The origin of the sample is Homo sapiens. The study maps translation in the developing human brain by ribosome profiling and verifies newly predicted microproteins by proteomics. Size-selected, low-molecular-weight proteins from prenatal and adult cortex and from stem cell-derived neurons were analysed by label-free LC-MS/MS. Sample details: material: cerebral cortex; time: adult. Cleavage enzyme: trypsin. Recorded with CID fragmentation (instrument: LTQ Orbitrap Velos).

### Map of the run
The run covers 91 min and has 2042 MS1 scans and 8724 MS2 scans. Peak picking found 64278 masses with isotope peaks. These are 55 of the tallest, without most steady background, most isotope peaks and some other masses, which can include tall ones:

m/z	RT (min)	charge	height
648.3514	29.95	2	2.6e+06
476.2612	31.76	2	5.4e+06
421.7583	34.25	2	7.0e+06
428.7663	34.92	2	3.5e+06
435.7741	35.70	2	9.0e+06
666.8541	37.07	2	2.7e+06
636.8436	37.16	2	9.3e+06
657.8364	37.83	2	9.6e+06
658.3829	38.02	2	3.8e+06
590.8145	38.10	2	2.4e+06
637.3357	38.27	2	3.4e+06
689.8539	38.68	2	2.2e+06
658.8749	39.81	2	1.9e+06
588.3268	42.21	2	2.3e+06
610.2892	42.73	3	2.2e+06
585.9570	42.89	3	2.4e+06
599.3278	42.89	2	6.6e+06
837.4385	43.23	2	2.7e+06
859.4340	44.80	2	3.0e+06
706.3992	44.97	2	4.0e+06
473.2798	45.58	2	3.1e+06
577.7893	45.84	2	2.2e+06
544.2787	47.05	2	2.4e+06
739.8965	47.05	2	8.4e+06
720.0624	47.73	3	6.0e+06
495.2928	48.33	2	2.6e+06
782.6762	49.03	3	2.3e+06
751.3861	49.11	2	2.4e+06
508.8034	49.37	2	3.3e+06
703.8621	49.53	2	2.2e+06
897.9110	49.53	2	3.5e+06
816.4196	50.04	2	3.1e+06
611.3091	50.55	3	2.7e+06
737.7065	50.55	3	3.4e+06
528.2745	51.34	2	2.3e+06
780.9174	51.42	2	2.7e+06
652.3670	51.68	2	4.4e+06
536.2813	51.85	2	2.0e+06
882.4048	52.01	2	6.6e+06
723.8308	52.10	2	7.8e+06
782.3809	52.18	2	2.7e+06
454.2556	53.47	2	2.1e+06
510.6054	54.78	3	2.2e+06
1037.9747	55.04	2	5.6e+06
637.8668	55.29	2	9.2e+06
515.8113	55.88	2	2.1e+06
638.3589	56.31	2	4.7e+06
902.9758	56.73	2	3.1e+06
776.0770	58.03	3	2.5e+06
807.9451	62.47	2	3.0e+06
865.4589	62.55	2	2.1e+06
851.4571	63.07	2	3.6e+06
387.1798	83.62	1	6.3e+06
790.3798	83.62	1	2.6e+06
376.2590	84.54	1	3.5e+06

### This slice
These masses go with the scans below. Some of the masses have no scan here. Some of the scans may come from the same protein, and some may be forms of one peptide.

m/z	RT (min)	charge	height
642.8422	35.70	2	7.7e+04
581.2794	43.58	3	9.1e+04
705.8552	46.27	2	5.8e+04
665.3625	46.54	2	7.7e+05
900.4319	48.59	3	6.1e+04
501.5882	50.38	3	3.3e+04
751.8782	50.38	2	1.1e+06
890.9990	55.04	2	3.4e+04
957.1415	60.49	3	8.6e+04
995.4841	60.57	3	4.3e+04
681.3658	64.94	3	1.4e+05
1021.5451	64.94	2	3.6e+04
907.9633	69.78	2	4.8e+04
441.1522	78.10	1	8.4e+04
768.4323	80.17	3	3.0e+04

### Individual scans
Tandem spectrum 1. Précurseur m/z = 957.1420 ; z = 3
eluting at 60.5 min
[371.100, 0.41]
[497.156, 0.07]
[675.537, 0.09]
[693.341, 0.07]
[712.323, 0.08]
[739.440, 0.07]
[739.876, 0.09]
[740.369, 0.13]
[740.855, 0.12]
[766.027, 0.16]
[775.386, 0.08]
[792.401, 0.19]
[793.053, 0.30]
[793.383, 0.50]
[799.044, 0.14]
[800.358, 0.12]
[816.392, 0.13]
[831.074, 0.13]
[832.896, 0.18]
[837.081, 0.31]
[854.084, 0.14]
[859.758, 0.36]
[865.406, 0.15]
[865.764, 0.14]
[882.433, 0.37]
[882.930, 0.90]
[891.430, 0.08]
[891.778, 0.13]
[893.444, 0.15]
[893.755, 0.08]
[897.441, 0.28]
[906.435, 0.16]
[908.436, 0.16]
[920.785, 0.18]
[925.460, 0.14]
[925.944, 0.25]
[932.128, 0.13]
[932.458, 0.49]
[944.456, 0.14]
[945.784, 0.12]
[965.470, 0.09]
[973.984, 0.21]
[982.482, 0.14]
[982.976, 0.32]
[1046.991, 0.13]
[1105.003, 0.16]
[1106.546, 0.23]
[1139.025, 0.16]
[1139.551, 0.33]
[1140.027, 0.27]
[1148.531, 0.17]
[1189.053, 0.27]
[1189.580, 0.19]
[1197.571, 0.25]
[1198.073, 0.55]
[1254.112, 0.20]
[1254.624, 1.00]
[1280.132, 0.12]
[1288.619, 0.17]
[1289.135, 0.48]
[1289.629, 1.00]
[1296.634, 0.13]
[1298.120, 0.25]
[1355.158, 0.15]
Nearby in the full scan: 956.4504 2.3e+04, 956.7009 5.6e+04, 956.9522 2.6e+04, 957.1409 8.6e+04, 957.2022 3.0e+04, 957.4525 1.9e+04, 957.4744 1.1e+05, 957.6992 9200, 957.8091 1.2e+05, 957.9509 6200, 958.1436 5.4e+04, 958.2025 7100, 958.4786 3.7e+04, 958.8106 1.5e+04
Annotation: 693.341 is b7+; 739.876 is b15++; 775.386 is b16++; 792.401 is b8+; 832.896 is b17++; 882.433 is b18++; 893.444 is b9+; 906.435 is y9+; 925.944 is b19++; 944.456 is y19-H2O++; 973.984 is b20-NH3++; 982.482 is b20++; 982.976 is b20++ isotope; 1046.991 is b21++; 1106.546 is y11+; 1139.025 is b23-H2O++; 1189.053 is b24-NH3++; 1189.580 is b12-H2O+; 1197.571 is b24++; 1198.073 is b24++ isotope; 1254.112 is b25++; 1280.132 is y26-NH3++; 1288.619 is y26++; 1289.135 is b26-NH3++; 1289.629 is b26-NH3++ isotope
Top candidate: HVGDLGNVTADKDGVADVSIEDSVISLSG (fairly confident)

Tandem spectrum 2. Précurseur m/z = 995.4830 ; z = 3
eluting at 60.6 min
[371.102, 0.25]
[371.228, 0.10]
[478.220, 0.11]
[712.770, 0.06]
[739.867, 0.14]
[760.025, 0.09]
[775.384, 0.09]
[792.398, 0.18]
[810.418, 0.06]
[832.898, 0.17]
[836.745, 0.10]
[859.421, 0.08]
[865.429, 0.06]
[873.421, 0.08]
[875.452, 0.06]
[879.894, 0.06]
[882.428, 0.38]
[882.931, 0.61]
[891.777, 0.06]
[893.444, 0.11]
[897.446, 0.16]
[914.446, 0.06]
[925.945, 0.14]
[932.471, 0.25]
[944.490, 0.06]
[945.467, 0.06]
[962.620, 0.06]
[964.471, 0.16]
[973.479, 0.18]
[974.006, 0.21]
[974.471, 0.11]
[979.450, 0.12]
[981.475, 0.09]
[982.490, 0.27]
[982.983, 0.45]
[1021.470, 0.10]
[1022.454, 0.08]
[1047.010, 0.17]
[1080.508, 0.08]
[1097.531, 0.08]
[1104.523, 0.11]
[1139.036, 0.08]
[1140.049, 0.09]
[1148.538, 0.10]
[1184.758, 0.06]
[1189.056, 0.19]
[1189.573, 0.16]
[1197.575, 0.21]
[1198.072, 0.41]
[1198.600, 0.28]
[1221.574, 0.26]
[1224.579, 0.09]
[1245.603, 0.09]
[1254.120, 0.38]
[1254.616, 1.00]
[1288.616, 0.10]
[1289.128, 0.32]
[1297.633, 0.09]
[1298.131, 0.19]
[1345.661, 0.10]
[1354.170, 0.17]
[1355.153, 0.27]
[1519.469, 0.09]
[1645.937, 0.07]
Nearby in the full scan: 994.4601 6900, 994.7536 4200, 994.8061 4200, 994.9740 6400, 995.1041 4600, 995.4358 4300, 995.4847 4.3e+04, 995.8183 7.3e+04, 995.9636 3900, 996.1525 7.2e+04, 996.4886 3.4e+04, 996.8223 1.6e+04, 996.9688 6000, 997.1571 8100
Compared with scan 1, this peptide measures about 115.02 Da heavier. The peaks in common include scan 1's b16++, b17++, b18++, b19++, b20++, b21++, b24++ and b25++. Moved by the same mass: scan 1's y9+ to 1021.470 (y10+ here), y11+ to 1221.574 (y12+ here).
Annotation: 478.220 is y5+; 739.867 is b15++; 775.384 is b16++; 792.398 is b8+; 832.898 is b17++; 873.421 is b18-H2O++; 882.428 is b18++; 882.931 is b18++ isotope; 893.444 is b9+; 925.945 is b19++; 964.471 is b10+; 973.479 is b20-H2O++; 982.490 is b20++; 982.983 is b20++ isotope; 1021.470 is y10+; 1047.010 is b21++; 1104.523 is b22++; 1139.036 is b23-H2O++; 1189.056 is b24-NH3++; 1197.575 is b24++; 1198.072 is b24++ isotope; 1221.574 is y12+; 1245.603 is b25-NH3++; 1254.120 is b25++; 1254.616 is b25++ isotope; 1288.616 is y26++; 1289.128 is b26-NH3++; 1297.633 is b26++; 1298.131 is b26++ isotope; 1345.661 is b27-NH3++; 1354.170 is b27++
Top candidate: HVGDLGNVTADKDGVADVSIEDSVISLSGD (confident)

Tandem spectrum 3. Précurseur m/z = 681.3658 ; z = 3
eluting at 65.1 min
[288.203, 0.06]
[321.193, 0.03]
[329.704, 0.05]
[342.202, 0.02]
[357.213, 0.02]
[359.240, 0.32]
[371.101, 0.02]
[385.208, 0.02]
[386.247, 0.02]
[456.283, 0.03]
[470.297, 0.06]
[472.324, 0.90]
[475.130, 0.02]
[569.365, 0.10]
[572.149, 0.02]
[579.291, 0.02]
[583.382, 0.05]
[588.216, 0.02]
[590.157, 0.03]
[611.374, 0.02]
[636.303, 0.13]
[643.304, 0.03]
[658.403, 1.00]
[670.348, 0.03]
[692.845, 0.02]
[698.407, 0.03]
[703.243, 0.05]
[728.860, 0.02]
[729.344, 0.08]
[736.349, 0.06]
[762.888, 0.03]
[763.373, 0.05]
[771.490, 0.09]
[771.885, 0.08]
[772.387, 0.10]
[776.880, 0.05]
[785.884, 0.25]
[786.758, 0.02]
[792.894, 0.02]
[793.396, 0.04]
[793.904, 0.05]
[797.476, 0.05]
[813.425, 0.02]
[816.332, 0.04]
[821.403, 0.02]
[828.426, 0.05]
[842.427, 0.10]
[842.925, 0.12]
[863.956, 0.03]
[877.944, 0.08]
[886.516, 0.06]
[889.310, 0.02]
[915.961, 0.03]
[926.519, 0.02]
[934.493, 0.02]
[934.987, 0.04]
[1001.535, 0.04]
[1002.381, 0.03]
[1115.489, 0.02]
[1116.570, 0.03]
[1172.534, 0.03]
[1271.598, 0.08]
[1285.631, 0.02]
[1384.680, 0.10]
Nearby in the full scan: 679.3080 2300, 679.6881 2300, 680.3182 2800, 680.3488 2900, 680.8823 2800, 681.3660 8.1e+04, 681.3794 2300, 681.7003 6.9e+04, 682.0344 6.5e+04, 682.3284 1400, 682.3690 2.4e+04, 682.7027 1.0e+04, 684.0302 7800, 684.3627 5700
Annotation: 288.203 is y2+; 321.193 is y5-NH3++; 329.704 is y5++; 342.202 is EVL internal; 357.213 is b3+; 359.240 is y3+; 386.247 is y6++; 456.283 is b4+; 470.297 is KEVL internal; 472.324 is y4+; 475.130 is DEDD internal; 569.365 is b5+; 636.303 is b11++; 658.403 is y5+; 692.845 is b12++; 771.490 is y6+; 776.880 is b13-H2O++; 785.884 is b13++; 793.904 is y13++; 797.476 is b7+; 842.427 is b14++; 842.925 is b14++ isotope; 877.944 is b15++; 886.516 is y7+; 926.519 is b8+; 934.493 is b16++; 934.987 is b16++ isotope; 1001.535 is y8+; 1116.570 is y9+; 1271.598 is b11+; 1384.680 is b12+
Top candidate: VKEVLLDEDDDLWIALR (confident)

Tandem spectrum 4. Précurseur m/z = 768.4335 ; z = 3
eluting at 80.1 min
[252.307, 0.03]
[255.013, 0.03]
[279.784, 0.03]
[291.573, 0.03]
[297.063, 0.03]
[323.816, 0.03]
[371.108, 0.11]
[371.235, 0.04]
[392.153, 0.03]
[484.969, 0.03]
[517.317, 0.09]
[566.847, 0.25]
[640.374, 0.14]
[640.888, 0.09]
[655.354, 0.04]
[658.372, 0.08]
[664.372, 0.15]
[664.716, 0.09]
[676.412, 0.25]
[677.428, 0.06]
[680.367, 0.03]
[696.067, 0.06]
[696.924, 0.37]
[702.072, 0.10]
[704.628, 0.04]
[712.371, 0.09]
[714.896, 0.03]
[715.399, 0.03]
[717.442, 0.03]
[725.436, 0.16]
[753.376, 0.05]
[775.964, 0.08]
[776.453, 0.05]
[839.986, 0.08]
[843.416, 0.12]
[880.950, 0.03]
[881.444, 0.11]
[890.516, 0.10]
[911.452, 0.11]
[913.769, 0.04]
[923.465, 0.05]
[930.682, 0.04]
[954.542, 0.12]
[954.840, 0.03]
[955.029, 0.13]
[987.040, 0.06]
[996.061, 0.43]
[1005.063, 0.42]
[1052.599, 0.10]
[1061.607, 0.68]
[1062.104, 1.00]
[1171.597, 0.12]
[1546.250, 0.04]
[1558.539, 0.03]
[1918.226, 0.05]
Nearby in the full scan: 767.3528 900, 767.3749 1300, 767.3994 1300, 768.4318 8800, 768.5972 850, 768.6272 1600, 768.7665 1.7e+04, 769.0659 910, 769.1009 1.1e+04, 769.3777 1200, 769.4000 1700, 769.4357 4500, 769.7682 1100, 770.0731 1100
Annotation: 517.317 is b9++; 566.847 is b10++; 640.374 is b11++; 676.412 is b6+; 696.924 is b12++; 725.436 is b13++; 753.376 is y8+; 775.964 is b14++; 839.986 is b16++; 890.516 is b17++; 911.452 is y10+; 954.542 is b19++; 996.061 is b20-H2O++; 1005.063 is b20++; 1052.599 is b21-H2O++; 1061.607 is b21++; 1062.104 is b21++ isotope; 1171.597 is y12+
Top candidate: KHPSLIPLFVFIGTGATGATLY (confident)

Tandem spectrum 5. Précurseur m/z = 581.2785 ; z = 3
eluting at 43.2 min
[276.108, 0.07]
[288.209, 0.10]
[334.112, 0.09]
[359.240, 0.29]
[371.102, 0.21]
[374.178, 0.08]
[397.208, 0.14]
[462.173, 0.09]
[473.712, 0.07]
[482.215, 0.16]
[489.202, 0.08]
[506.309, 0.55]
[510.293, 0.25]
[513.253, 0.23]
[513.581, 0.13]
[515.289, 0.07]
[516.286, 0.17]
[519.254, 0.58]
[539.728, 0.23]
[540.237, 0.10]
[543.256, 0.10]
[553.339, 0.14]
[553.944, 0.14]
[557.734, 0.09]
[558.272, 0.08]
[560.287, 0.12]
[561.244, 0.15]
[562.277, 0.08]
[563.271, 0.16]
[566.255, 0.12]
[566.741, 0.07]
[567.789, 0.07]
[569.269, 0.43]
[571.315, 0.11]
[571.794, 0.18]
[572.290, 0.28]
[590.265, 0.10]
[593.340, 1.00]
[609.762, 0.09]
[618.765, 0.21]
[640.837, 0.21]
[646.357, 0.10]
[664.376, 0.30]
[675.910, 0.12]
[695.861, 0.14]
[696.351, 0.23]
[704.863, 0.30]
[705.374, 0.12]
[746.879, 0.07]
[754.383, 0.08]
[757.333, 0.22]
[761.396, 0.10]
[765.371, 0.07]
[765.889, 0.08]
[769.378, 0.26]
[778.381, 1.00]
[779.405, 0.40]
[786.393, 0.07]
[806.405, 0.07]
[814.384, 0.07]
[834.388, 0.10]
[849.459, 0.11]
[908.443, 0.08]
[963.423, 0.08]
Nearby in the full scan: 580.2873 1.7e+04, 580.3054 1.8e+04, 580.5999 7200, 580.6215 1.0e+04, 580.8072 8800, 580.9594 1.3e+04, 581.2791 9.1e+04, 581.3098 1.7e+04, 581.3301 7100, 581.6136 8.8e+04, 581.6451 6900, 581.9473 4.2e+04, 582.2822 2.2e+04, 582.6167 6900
Annotation: 359.240 is y3+; 482.215 is b8++; 506.309 is y4+; 519.254 is y9-H2O++; 539.728 is b9++; 566.741 is b10-NH3++; 567.789 is y10-H2O++; 590.265 is b5+; 593.340 is y5+; 609.762 is b11-H2O++; 618.765 is b11++; 640.837 is y11++; 664.376 is y6+; 695.861 is y12-H2O++; 696.351 is y12-NH3++; 704.863 is y12++; 761.396 is y7-H2O+; 769.378 is y13-H2O++; 778.381 is y13++; 779.405 is y7+; 834.388 is b7+; 908.443 is y8+; 963.423 is b8+
Top candidate: GQ[+0.9840]M[+15.9949]QKPFEDASFALR (confident)

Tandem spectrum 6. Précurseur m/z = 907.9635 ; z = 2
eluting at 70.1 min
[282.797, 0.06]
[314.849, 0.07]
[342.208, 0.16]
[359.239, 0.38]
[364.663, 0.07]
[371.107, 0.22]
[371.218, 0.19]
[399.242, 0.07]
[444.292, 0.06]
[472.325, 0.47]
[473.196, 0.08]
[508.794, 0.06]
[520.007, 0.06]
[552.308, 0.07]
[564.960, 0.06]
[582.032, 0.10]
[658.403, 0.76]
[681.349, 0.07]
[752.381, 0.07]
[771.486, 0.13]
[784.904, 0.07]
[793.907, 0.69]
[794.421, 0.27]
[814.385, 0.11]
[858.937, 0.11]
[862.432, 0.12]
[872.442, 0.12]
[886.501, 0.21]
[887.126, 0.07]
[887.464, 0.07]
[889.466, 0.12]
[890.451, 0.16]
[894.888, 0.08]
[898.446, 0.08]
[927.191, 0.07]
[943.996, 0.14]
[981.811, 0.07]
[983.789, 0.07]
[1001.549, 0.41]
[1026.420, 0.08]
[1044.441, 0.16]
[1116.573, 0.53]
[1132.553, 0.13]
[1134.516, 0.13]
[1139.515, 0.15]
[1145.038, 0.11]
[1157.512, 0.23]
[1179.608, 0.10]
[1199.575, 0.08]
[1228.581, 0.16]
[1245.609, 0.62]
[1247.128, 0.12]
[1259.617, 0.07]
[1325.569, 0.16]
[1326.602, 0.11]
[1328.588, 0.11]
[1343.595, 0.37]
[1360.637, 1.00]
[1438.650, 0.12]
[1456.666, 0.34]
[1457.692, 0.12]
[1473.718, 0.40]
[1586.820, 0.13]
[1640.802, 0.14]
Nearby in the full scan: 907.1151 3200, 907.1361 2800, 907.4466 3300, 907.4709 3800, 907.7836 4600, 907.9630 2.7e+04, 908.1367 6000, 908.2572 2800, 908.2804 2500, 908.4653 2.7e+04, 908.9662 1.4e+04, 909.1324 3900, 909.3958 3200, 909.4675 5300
Compared with scan 3, the neutral mass is about 227.16 Da lighter. Shared peaks include scan 3's y3+, y4+, y5+, y6+, y7+, y8+, y9+ and y13++. Shifted by that mass: scan 3's b5+ to 342.208 (b3+ here), b11+ to 1044.441 (b9+ here), b12+ to 1157.512 (b10+ here).
Annotation: 342.208 is b3+; 359.239 is y3+; 472.325 is y4+; 552.308 is b5-H2O+; 658.403 is y5+; 681.349 is b6-H2O+; 771.486 is y6+; 784.904 is y13-H2O++; 793.907 is y13++; 814.385 is b7+; 886.501 is y7+; 1001.549 is y8+; 1026.420 is b9-H2O+; 1044.441 is b9+; 1116.573 is y9+; 1139.515 is b10-H2O+; 1157.512 is b10+; 1228.581 is y10-NH3+; 1245.609 is y10+; 1325.569 is b11-H2O+; 1343.595 is b11+; 1360.637 is y11+; 1438.650 is b12-H2O+; 1456.666 is b12+; 1473.718 is y12+; 1586.820 is y13+; 1640.802 is b14+
Top candidate: EVLLDEDDDLWIALR (confident)

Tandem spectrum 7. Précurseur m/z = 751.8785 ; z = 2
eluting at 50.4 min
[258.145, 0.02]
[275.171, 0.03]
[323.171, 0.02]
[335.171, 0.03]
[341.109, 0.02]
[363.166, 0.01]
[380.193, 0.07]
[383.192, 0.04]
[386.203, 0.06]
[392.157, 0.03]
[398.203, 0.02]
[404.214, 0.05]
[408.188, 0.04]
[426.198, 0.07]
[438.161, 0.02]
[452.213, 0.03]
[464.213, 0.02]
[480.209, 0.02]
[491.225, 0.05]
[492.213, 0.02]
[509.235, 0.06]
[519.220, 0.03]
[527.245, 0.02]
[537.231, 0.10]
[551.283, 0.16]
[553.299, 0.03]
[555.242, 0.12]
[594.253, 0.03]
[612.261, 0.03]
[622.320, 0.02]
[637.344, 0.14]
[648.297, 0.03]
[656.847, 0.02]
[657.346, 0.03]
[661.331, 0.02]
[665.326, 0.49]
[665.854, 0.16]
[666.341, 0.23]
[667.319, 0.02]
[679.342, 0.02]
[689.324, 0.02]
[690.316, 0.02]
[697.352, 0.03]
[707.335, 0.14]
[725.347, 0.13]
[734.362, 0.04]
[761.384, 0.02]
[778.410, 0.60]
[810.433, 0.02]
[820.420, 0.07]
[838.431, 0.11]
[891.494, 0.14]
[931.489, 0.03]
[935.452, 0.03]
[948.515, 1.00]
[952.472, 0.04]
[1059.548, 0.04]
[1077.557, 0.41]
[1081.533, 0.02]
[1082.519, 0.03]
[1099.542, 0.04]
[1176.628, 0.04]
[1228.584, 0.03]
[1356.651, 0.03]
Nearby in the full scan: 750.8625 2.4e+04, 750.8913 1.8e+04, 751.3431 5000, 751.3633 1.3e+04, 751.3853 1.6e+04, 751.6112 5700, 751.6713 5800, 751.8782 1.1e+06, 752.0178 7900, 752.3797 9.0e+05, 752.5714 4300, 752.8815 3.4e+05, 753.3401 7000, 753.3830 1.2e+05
Annotation: 258.145 is y2-NH3+; 275.171 is y2+; 383.192 is GPVQ[+0.9840] internal; 386.203 is y3-H2O+; 398.203 is a5+; 404.214 is y3+; 408.188 is b5-H2O+; 426.198 is b5+; 519.220 is NFEQ internal; 527.245 is a6+; 537.231 is b6-H2O+; 551.283 is y4+; 555.242 is b6+; 594.253 is b7-H2O+; 612.261 is b7+; 637.344 is y11++; 648.297 is y5-NH3+; 656.847 is y12-H2O++; 657.346 is y12-NH3++; 665.326 is y5+; 665.854 is y12++; 697.352 is a8+; 707.335 is b8-H2O+; 725.347 is b8+; 761.384 is y6-NH3+; 778.410 is y6+; 810.433 is a9+; 820.420 is b9-H2O+; 838.431 is b9+; 891.494 is y7+; 931.489 is y8-NH3+; 935.452 is b10-NH3+; 948.515 is y8+; 952.472 is b10+; 1059.548 is y9-H2O+; 1077.557 is y9+; 1081.533 is b11-H2O+; 1082.519 is b11-NH3+; 1099.542 is b11+; 1176.628 is y10+; 1228.584 is b12+; 1356.651 is b13+
Top candidate: GDGPVQ[+0.9840]GIINFEQK (confident)

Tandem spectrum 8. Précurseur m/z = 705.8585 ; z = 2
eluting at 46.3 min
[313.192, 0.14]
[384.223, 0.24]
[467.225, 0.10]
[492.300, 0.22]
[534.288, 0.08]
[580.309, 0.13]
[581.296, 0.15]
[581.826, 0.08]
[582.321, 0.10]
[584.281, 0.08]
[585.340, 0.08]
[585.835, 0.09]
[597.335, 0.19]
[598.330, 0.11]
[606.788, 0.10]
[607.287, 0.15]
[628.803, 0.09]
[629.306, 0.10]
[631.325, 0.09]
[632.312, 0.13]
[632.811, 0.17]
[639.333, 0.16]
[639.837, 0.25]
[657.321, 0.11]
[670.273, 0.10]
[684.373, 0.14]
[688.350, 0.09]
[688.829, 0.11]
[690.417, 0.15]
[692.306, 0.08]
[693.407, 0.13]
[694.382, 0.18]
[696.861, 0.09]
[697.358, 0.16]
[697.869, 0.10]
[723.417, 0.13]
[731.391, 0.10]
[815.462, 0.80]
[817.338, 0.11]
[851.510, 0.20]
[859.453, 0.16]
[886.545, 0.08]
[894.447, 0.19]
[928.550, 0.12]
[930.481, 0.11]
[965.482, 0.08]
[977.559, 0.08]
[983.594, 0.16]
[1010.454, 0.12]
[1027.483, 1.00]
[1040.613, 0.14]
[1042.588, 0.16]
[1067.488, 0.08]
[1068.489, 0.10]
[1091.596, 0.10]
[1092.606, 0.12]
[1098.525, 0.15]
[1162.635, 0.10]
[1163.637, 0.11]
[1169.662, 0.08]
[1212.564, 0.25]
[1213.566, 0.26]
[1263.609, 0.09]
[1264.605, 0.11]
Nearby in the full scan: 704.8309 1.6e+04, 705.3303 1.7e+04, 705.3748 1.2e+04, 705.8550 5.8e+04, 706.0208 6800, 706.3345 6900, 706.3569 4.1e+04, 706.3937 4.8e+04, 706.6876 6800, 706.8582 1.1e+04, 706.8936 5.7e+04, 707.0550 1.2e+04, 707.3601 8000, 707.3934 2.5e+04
Annotation: 313.192 is b3+; 384.223 is b4+; 581.826 is b11++; 606.788 is y11++; 639.333 is b12++; 639.837 is b12++ isotope; 670.273 is y6+; 696.861 is p-H2O++; 723.417 is b7-H2O+; 817.338 is y7+; 977.559 is b9+; 1010.454 is y9-NH3+; 1027.483 is y9+; 1091.596 is b10+; 1092.606 is b10+ isotope; 1098.525 is y10+; 1162.635 is b11+; 1163.637 is b11+ isotope; 1212.564 is y11+; 1213.566 is y11+ isotope
Top candidate: VVNAPIFHVNADD (confident)

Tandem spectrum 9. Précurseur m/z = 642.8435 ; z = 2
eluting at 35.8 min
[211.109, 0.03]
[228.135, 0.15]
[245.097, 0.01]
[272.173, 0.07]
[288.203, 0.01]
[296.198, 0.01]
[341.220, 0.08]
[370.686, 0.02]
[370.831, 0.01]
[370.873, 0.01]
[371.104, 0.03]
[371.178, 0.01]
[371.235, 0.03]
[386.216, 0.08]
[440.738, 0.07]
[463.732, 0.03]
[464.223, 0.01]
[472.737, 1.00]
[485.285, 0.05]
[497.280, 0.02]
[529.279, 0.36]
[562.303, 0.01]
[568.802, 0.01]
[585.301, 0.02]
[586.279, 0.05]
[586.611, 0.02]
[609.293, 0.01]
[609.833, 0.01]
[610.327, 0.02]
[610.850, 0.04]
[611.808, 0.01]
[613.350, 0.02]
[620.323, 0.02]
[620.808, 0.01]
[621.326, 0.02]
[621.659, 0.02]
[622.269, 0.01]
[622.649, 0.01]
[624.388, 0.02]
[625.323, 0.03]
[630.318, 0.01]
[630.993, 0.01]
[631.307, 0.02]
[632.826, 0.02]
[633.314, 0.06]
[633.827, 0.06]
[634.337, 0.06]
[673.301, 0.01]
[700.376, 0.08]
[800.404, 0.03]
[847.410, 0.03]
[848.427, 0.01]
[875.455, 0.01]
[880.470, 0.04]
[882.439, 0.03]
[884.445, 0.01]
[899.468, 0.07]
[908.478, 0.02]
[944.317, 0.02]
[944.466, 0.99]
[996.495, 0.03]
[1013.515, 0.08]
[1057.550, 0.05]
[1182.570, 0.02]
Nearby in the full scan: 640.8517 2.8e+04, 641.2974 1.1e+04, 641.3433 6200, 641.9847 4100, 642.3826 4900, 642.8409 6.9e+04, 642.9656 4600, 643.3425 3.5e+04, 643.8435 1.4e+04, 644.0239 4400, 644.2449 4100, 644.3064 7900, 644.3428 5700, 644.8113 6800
Annotation: 211.109 is b2-NH3+; 228.135 is b2+; 245.097 is PM[+15.9949] internal; 272.173 is y2+; 341.220 is b3+; 386.216 is y3+; 440.738 is y8-CH4SO++; 463.732 is y8-H2O++; 464.223 is y8-NH3++; 472.737 is y8++; 485.285 is y4+; 497.280 is y9-CH4SO++; 529.279 is y9++; 613.350 is y5+; 673.301 is PM[+15.9949]SQVN internal; 700.376 is y6+; 800.404 is b7+; 847.410 is y7+; 880.470 is y8-CH4SO+; 882.439 is b8-NH3+; 899.468 is b8+; 944.466 is y8+; 996.495 is b9-NH3+; 1013.515 is b9+; 1057.550 is y9+
Top candidate: LNIPM[+15.9949]SQVNPR (confident)

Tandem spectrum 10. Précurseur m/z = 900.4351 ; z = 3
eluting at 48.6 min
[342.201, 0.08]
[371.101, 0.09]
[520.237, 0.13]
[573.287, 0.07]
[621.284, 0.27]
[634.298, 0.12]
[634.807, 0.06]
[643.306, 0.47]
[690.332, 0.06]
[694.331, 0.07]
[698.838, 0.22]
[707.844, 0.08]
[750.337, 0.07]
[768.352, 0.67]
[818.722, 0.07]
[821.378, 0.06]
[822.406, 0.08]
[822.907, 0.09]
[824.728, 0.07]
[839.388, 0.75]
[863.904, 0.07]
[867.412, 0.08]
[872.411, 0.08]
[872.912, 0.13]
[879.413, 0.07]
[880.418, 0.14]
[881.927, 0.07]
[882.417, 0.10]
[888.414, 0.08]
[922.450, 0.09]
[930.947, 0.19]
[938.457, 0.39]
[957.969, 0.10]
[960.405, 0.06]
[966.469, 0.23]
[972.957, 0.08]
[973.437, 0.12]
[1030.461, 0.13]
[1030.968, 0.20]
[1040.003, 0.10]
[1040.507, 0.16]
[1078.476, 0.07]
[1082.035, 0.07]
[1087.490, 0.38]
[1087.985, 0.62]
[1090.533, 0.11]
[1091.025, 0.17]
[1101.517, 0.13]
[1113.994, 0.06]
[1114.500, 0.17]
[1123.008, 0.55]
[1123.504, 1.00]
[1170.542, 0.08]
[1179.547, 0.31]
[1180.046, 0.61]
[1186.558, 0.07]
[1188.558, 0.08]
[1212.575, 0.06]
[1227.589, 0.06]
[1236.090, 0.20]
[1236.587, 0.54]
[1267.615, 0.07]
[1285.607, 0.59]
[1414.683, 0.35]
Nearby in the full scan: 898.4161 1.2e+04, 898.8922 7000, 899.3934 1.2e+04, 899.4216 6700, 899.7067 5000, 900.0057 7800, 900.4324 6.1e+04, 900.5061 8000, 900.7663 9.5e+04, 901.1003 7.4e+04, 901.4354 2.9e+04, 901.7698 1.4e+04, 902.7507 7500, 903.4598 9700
Annotation: 342.201 is b3+; 520.237 is y4+; 621.284 is y5+; 634.298 is y11-H2O++; 643.306 is y11++; 698.838 is b13-H2O++; 707.844 is b13++; 750.337 is y6-H2O+; 768.352 is y6+; 821.378 is y7-H2O+; 822.406 is y14++; 822.907 is y14++ isotope; 839.388 is y7+; 867.412 is b8-NH3+; 872.411 is b16-H2O++; 872.912 is b16-NH3++; 922.450 is b17-NH3++; 930.947 is b17++; 938.457 is y8+; 957.969 is b18-NH3++; 966.469 is b18++; 972.957 is y17++; 1030.461 is y18++; 1030.968 is y18++ isotope; 1040.003 is b19++; 1040.507 is b19++ isotope; 1078.476 is y19-H2O++; 1087.490 is y19++; 1087.985 is y19++ isotope; 1090.533 is b20++; 1101.517 is y9+; 1113.994 is y20-H2O++; 1114.500 is y20-NH3++; 1123.008 is y20++; 1123.504 is y20++ isotope; 1170.542 is y10-H2O+; 1179.547 is y21++; 1180.046 is y21++ isotope; 1188.558 is y10+; 1212.575 is b11+; 1227.589 is y22-NH3++; 1236.090 is y22++; 1236.587 is y22++ isotope; 1285.607 is y11+; 1414.683 is b13+
Top candidate: VEIIANDQ[+0.9840]GN[+0.9840]RTTPSYVAFTDTER (tentative); or VEILANDQ[+0.9840]GN[+0.9840]RTTPSYVAFTDTER (tentative)
The I/L forms fit the peaks equally well.

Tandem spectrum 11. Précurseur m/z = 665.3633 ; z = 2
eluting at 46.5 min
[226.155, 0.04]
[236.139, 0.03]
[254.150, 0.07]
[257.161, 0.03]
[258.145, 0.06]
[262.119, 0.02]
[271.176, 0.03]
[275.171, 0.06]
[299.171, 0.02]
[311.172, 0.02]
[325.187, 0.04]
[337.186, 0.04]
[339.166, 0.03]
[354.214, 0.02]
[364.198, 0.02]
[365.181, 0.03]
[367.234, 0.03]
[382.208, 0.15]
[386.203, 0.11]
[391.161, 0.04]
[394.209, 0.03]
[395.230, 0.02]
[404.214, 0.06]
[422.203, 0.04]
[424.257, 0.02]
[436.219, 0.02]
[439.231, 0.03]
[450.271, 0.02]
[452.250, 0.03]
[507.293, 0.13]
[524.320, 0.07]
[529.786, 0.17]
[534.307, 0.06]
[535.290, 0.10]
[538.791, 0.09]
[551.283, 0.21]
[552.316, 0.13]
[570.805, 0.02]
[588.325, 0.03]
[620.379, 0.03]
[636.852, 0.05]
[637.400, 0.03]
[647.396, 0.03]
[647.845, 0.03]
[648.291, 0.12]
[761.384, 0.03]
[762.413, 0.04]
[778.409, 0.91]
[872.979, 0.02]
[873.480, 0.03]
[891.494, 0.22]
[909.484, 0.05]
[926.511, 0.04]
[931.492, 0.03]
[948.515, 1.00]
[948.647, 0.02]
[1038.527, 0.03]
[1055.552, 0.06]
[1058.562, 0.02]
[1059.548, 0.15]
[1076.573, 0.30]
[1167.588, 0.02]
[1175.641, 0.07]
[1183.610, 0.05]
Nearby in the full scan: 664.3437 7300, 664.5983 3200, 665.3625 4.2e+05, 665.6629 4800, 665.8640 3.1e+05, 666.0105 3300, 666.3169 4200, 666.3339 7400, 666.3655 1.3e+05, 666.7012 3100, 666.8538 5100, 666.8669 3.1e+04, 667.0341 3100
Against scan 7, this peptide measures about 173.03 Da lighter. Shared peaks include scan 7's y2+, y3+, y4+, y6+, y7+ and y8+. Moved by the same mass: scan 7's b6+ to 382.208 (b4+ here), b7+ to 439.231 (b5+ here), b8+ to 552.316 (b6+ here), b11+ to 926.511 (b9+ here), b12+ to 1055.552 (b10+ here).
Annotation: 226.155 is a3+; 236.139 is b3-H2O+; 254.150 is b3+; 257.161 is y2-H2O+; 258.145 is y2-NH3+; 262.119 is NF internal; 275.171 is y2+; 299.171 is QGI internal; 325.187 is PVQ internal; 354.214 is a4+; 364.198 is b4-H2O+; 365.181 is b4-NH3+; 382.208 is b4+; 386.203 is y3-H2O+; 391.161 is NFE internal; 404.214 is y3+; 422.203 is b5-NH3+; 439.231 is b5+; 524.320 is a6+; 529.786 is y9-H2O++; 534.307 is b6-H2O+; 535.290 is b6-NH3+; 538.791 is y9++; 551.283 is y4+; 552.316 is b6+; 588.325 is y10++; 636.852 is y11++; 761.384 is y6-NH3+; 762.413 is b8-NH3+; 778.409 is y6+; 873.480 is y7-H2O+; 891.494 is y7+; 909.484 is b9-NH3+; 926.511 is b9+; 931.492 is y8-NH3+; 948.515 is y8+; 1038.527 is b10-NH3+; 1055.552 is b10+; 1058.562 is y9-H2O+; 1059.548 is y9-NH3+; 1076.573 is y9+; 1175.641 is y10+; 1183.610 is b11+
Top candidate: GPVQGIINFEQK (confident)

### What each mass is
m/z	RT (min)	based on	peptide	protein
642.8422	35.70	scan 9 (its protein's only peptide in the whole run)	LNIPM[+15.9949]SQVNPR	ATP1A2 (rests on one peptide)
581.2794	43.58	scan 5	GQ[+0.9840]M[+15.9949]QKPFEDASFALR	PIN1
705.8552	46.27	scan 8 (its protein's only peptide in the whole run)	VVNAPIFHVNADD	OGDHL (rests on one peptide)
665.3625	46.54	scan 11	GPVQGIINFEQK	SOD1
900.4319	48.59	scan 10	VEIIANDQ[+0.9840]GN[+0.9840]RTTPSYVAFTDTER (I or L uncertain)	HSPA8 (or a close relative)
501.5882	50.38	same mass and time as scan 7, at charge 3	GDGPVQ[+0.9840]GIINFEQK	SOD1
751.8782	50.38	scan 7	GDGPVQ[+0.9840]GIINFEQK	SOD1
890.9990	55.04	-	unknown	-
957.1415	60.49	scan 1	HVGDLGNVTADKDGVADVSIEDSVISLSG	SOD1
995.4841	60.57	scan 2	HVGDLGNVTADKDGVADVSIEDSVISLSGD	SOD1
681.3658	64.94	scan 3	VKEVLLDEDDDLWIALR	STXBP1
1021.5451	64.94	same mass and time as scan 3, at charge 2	VKEVLLDEDDDLWIALR	STXBP1
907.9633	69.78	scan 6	EVLLDEDDDLWIALR	STXBP1
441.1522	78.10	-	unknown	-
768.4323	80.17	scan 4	KHPSLIPLFVFIGTGATGATLY	NDUFA4

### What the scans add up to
- Scans 1, 2, 7 and 11: 4 peptides of Superoxide dismutase [Cu-Zn] (SOD1, P00441). These scans cover residues 11-24 and 81-110 of its 154 residues.
- Scans 3 and 6: 2 peptides of Syntaxin-binding protein 1 (STXBP1, P61764). These scans cover residues 276-292 of its 594 residues.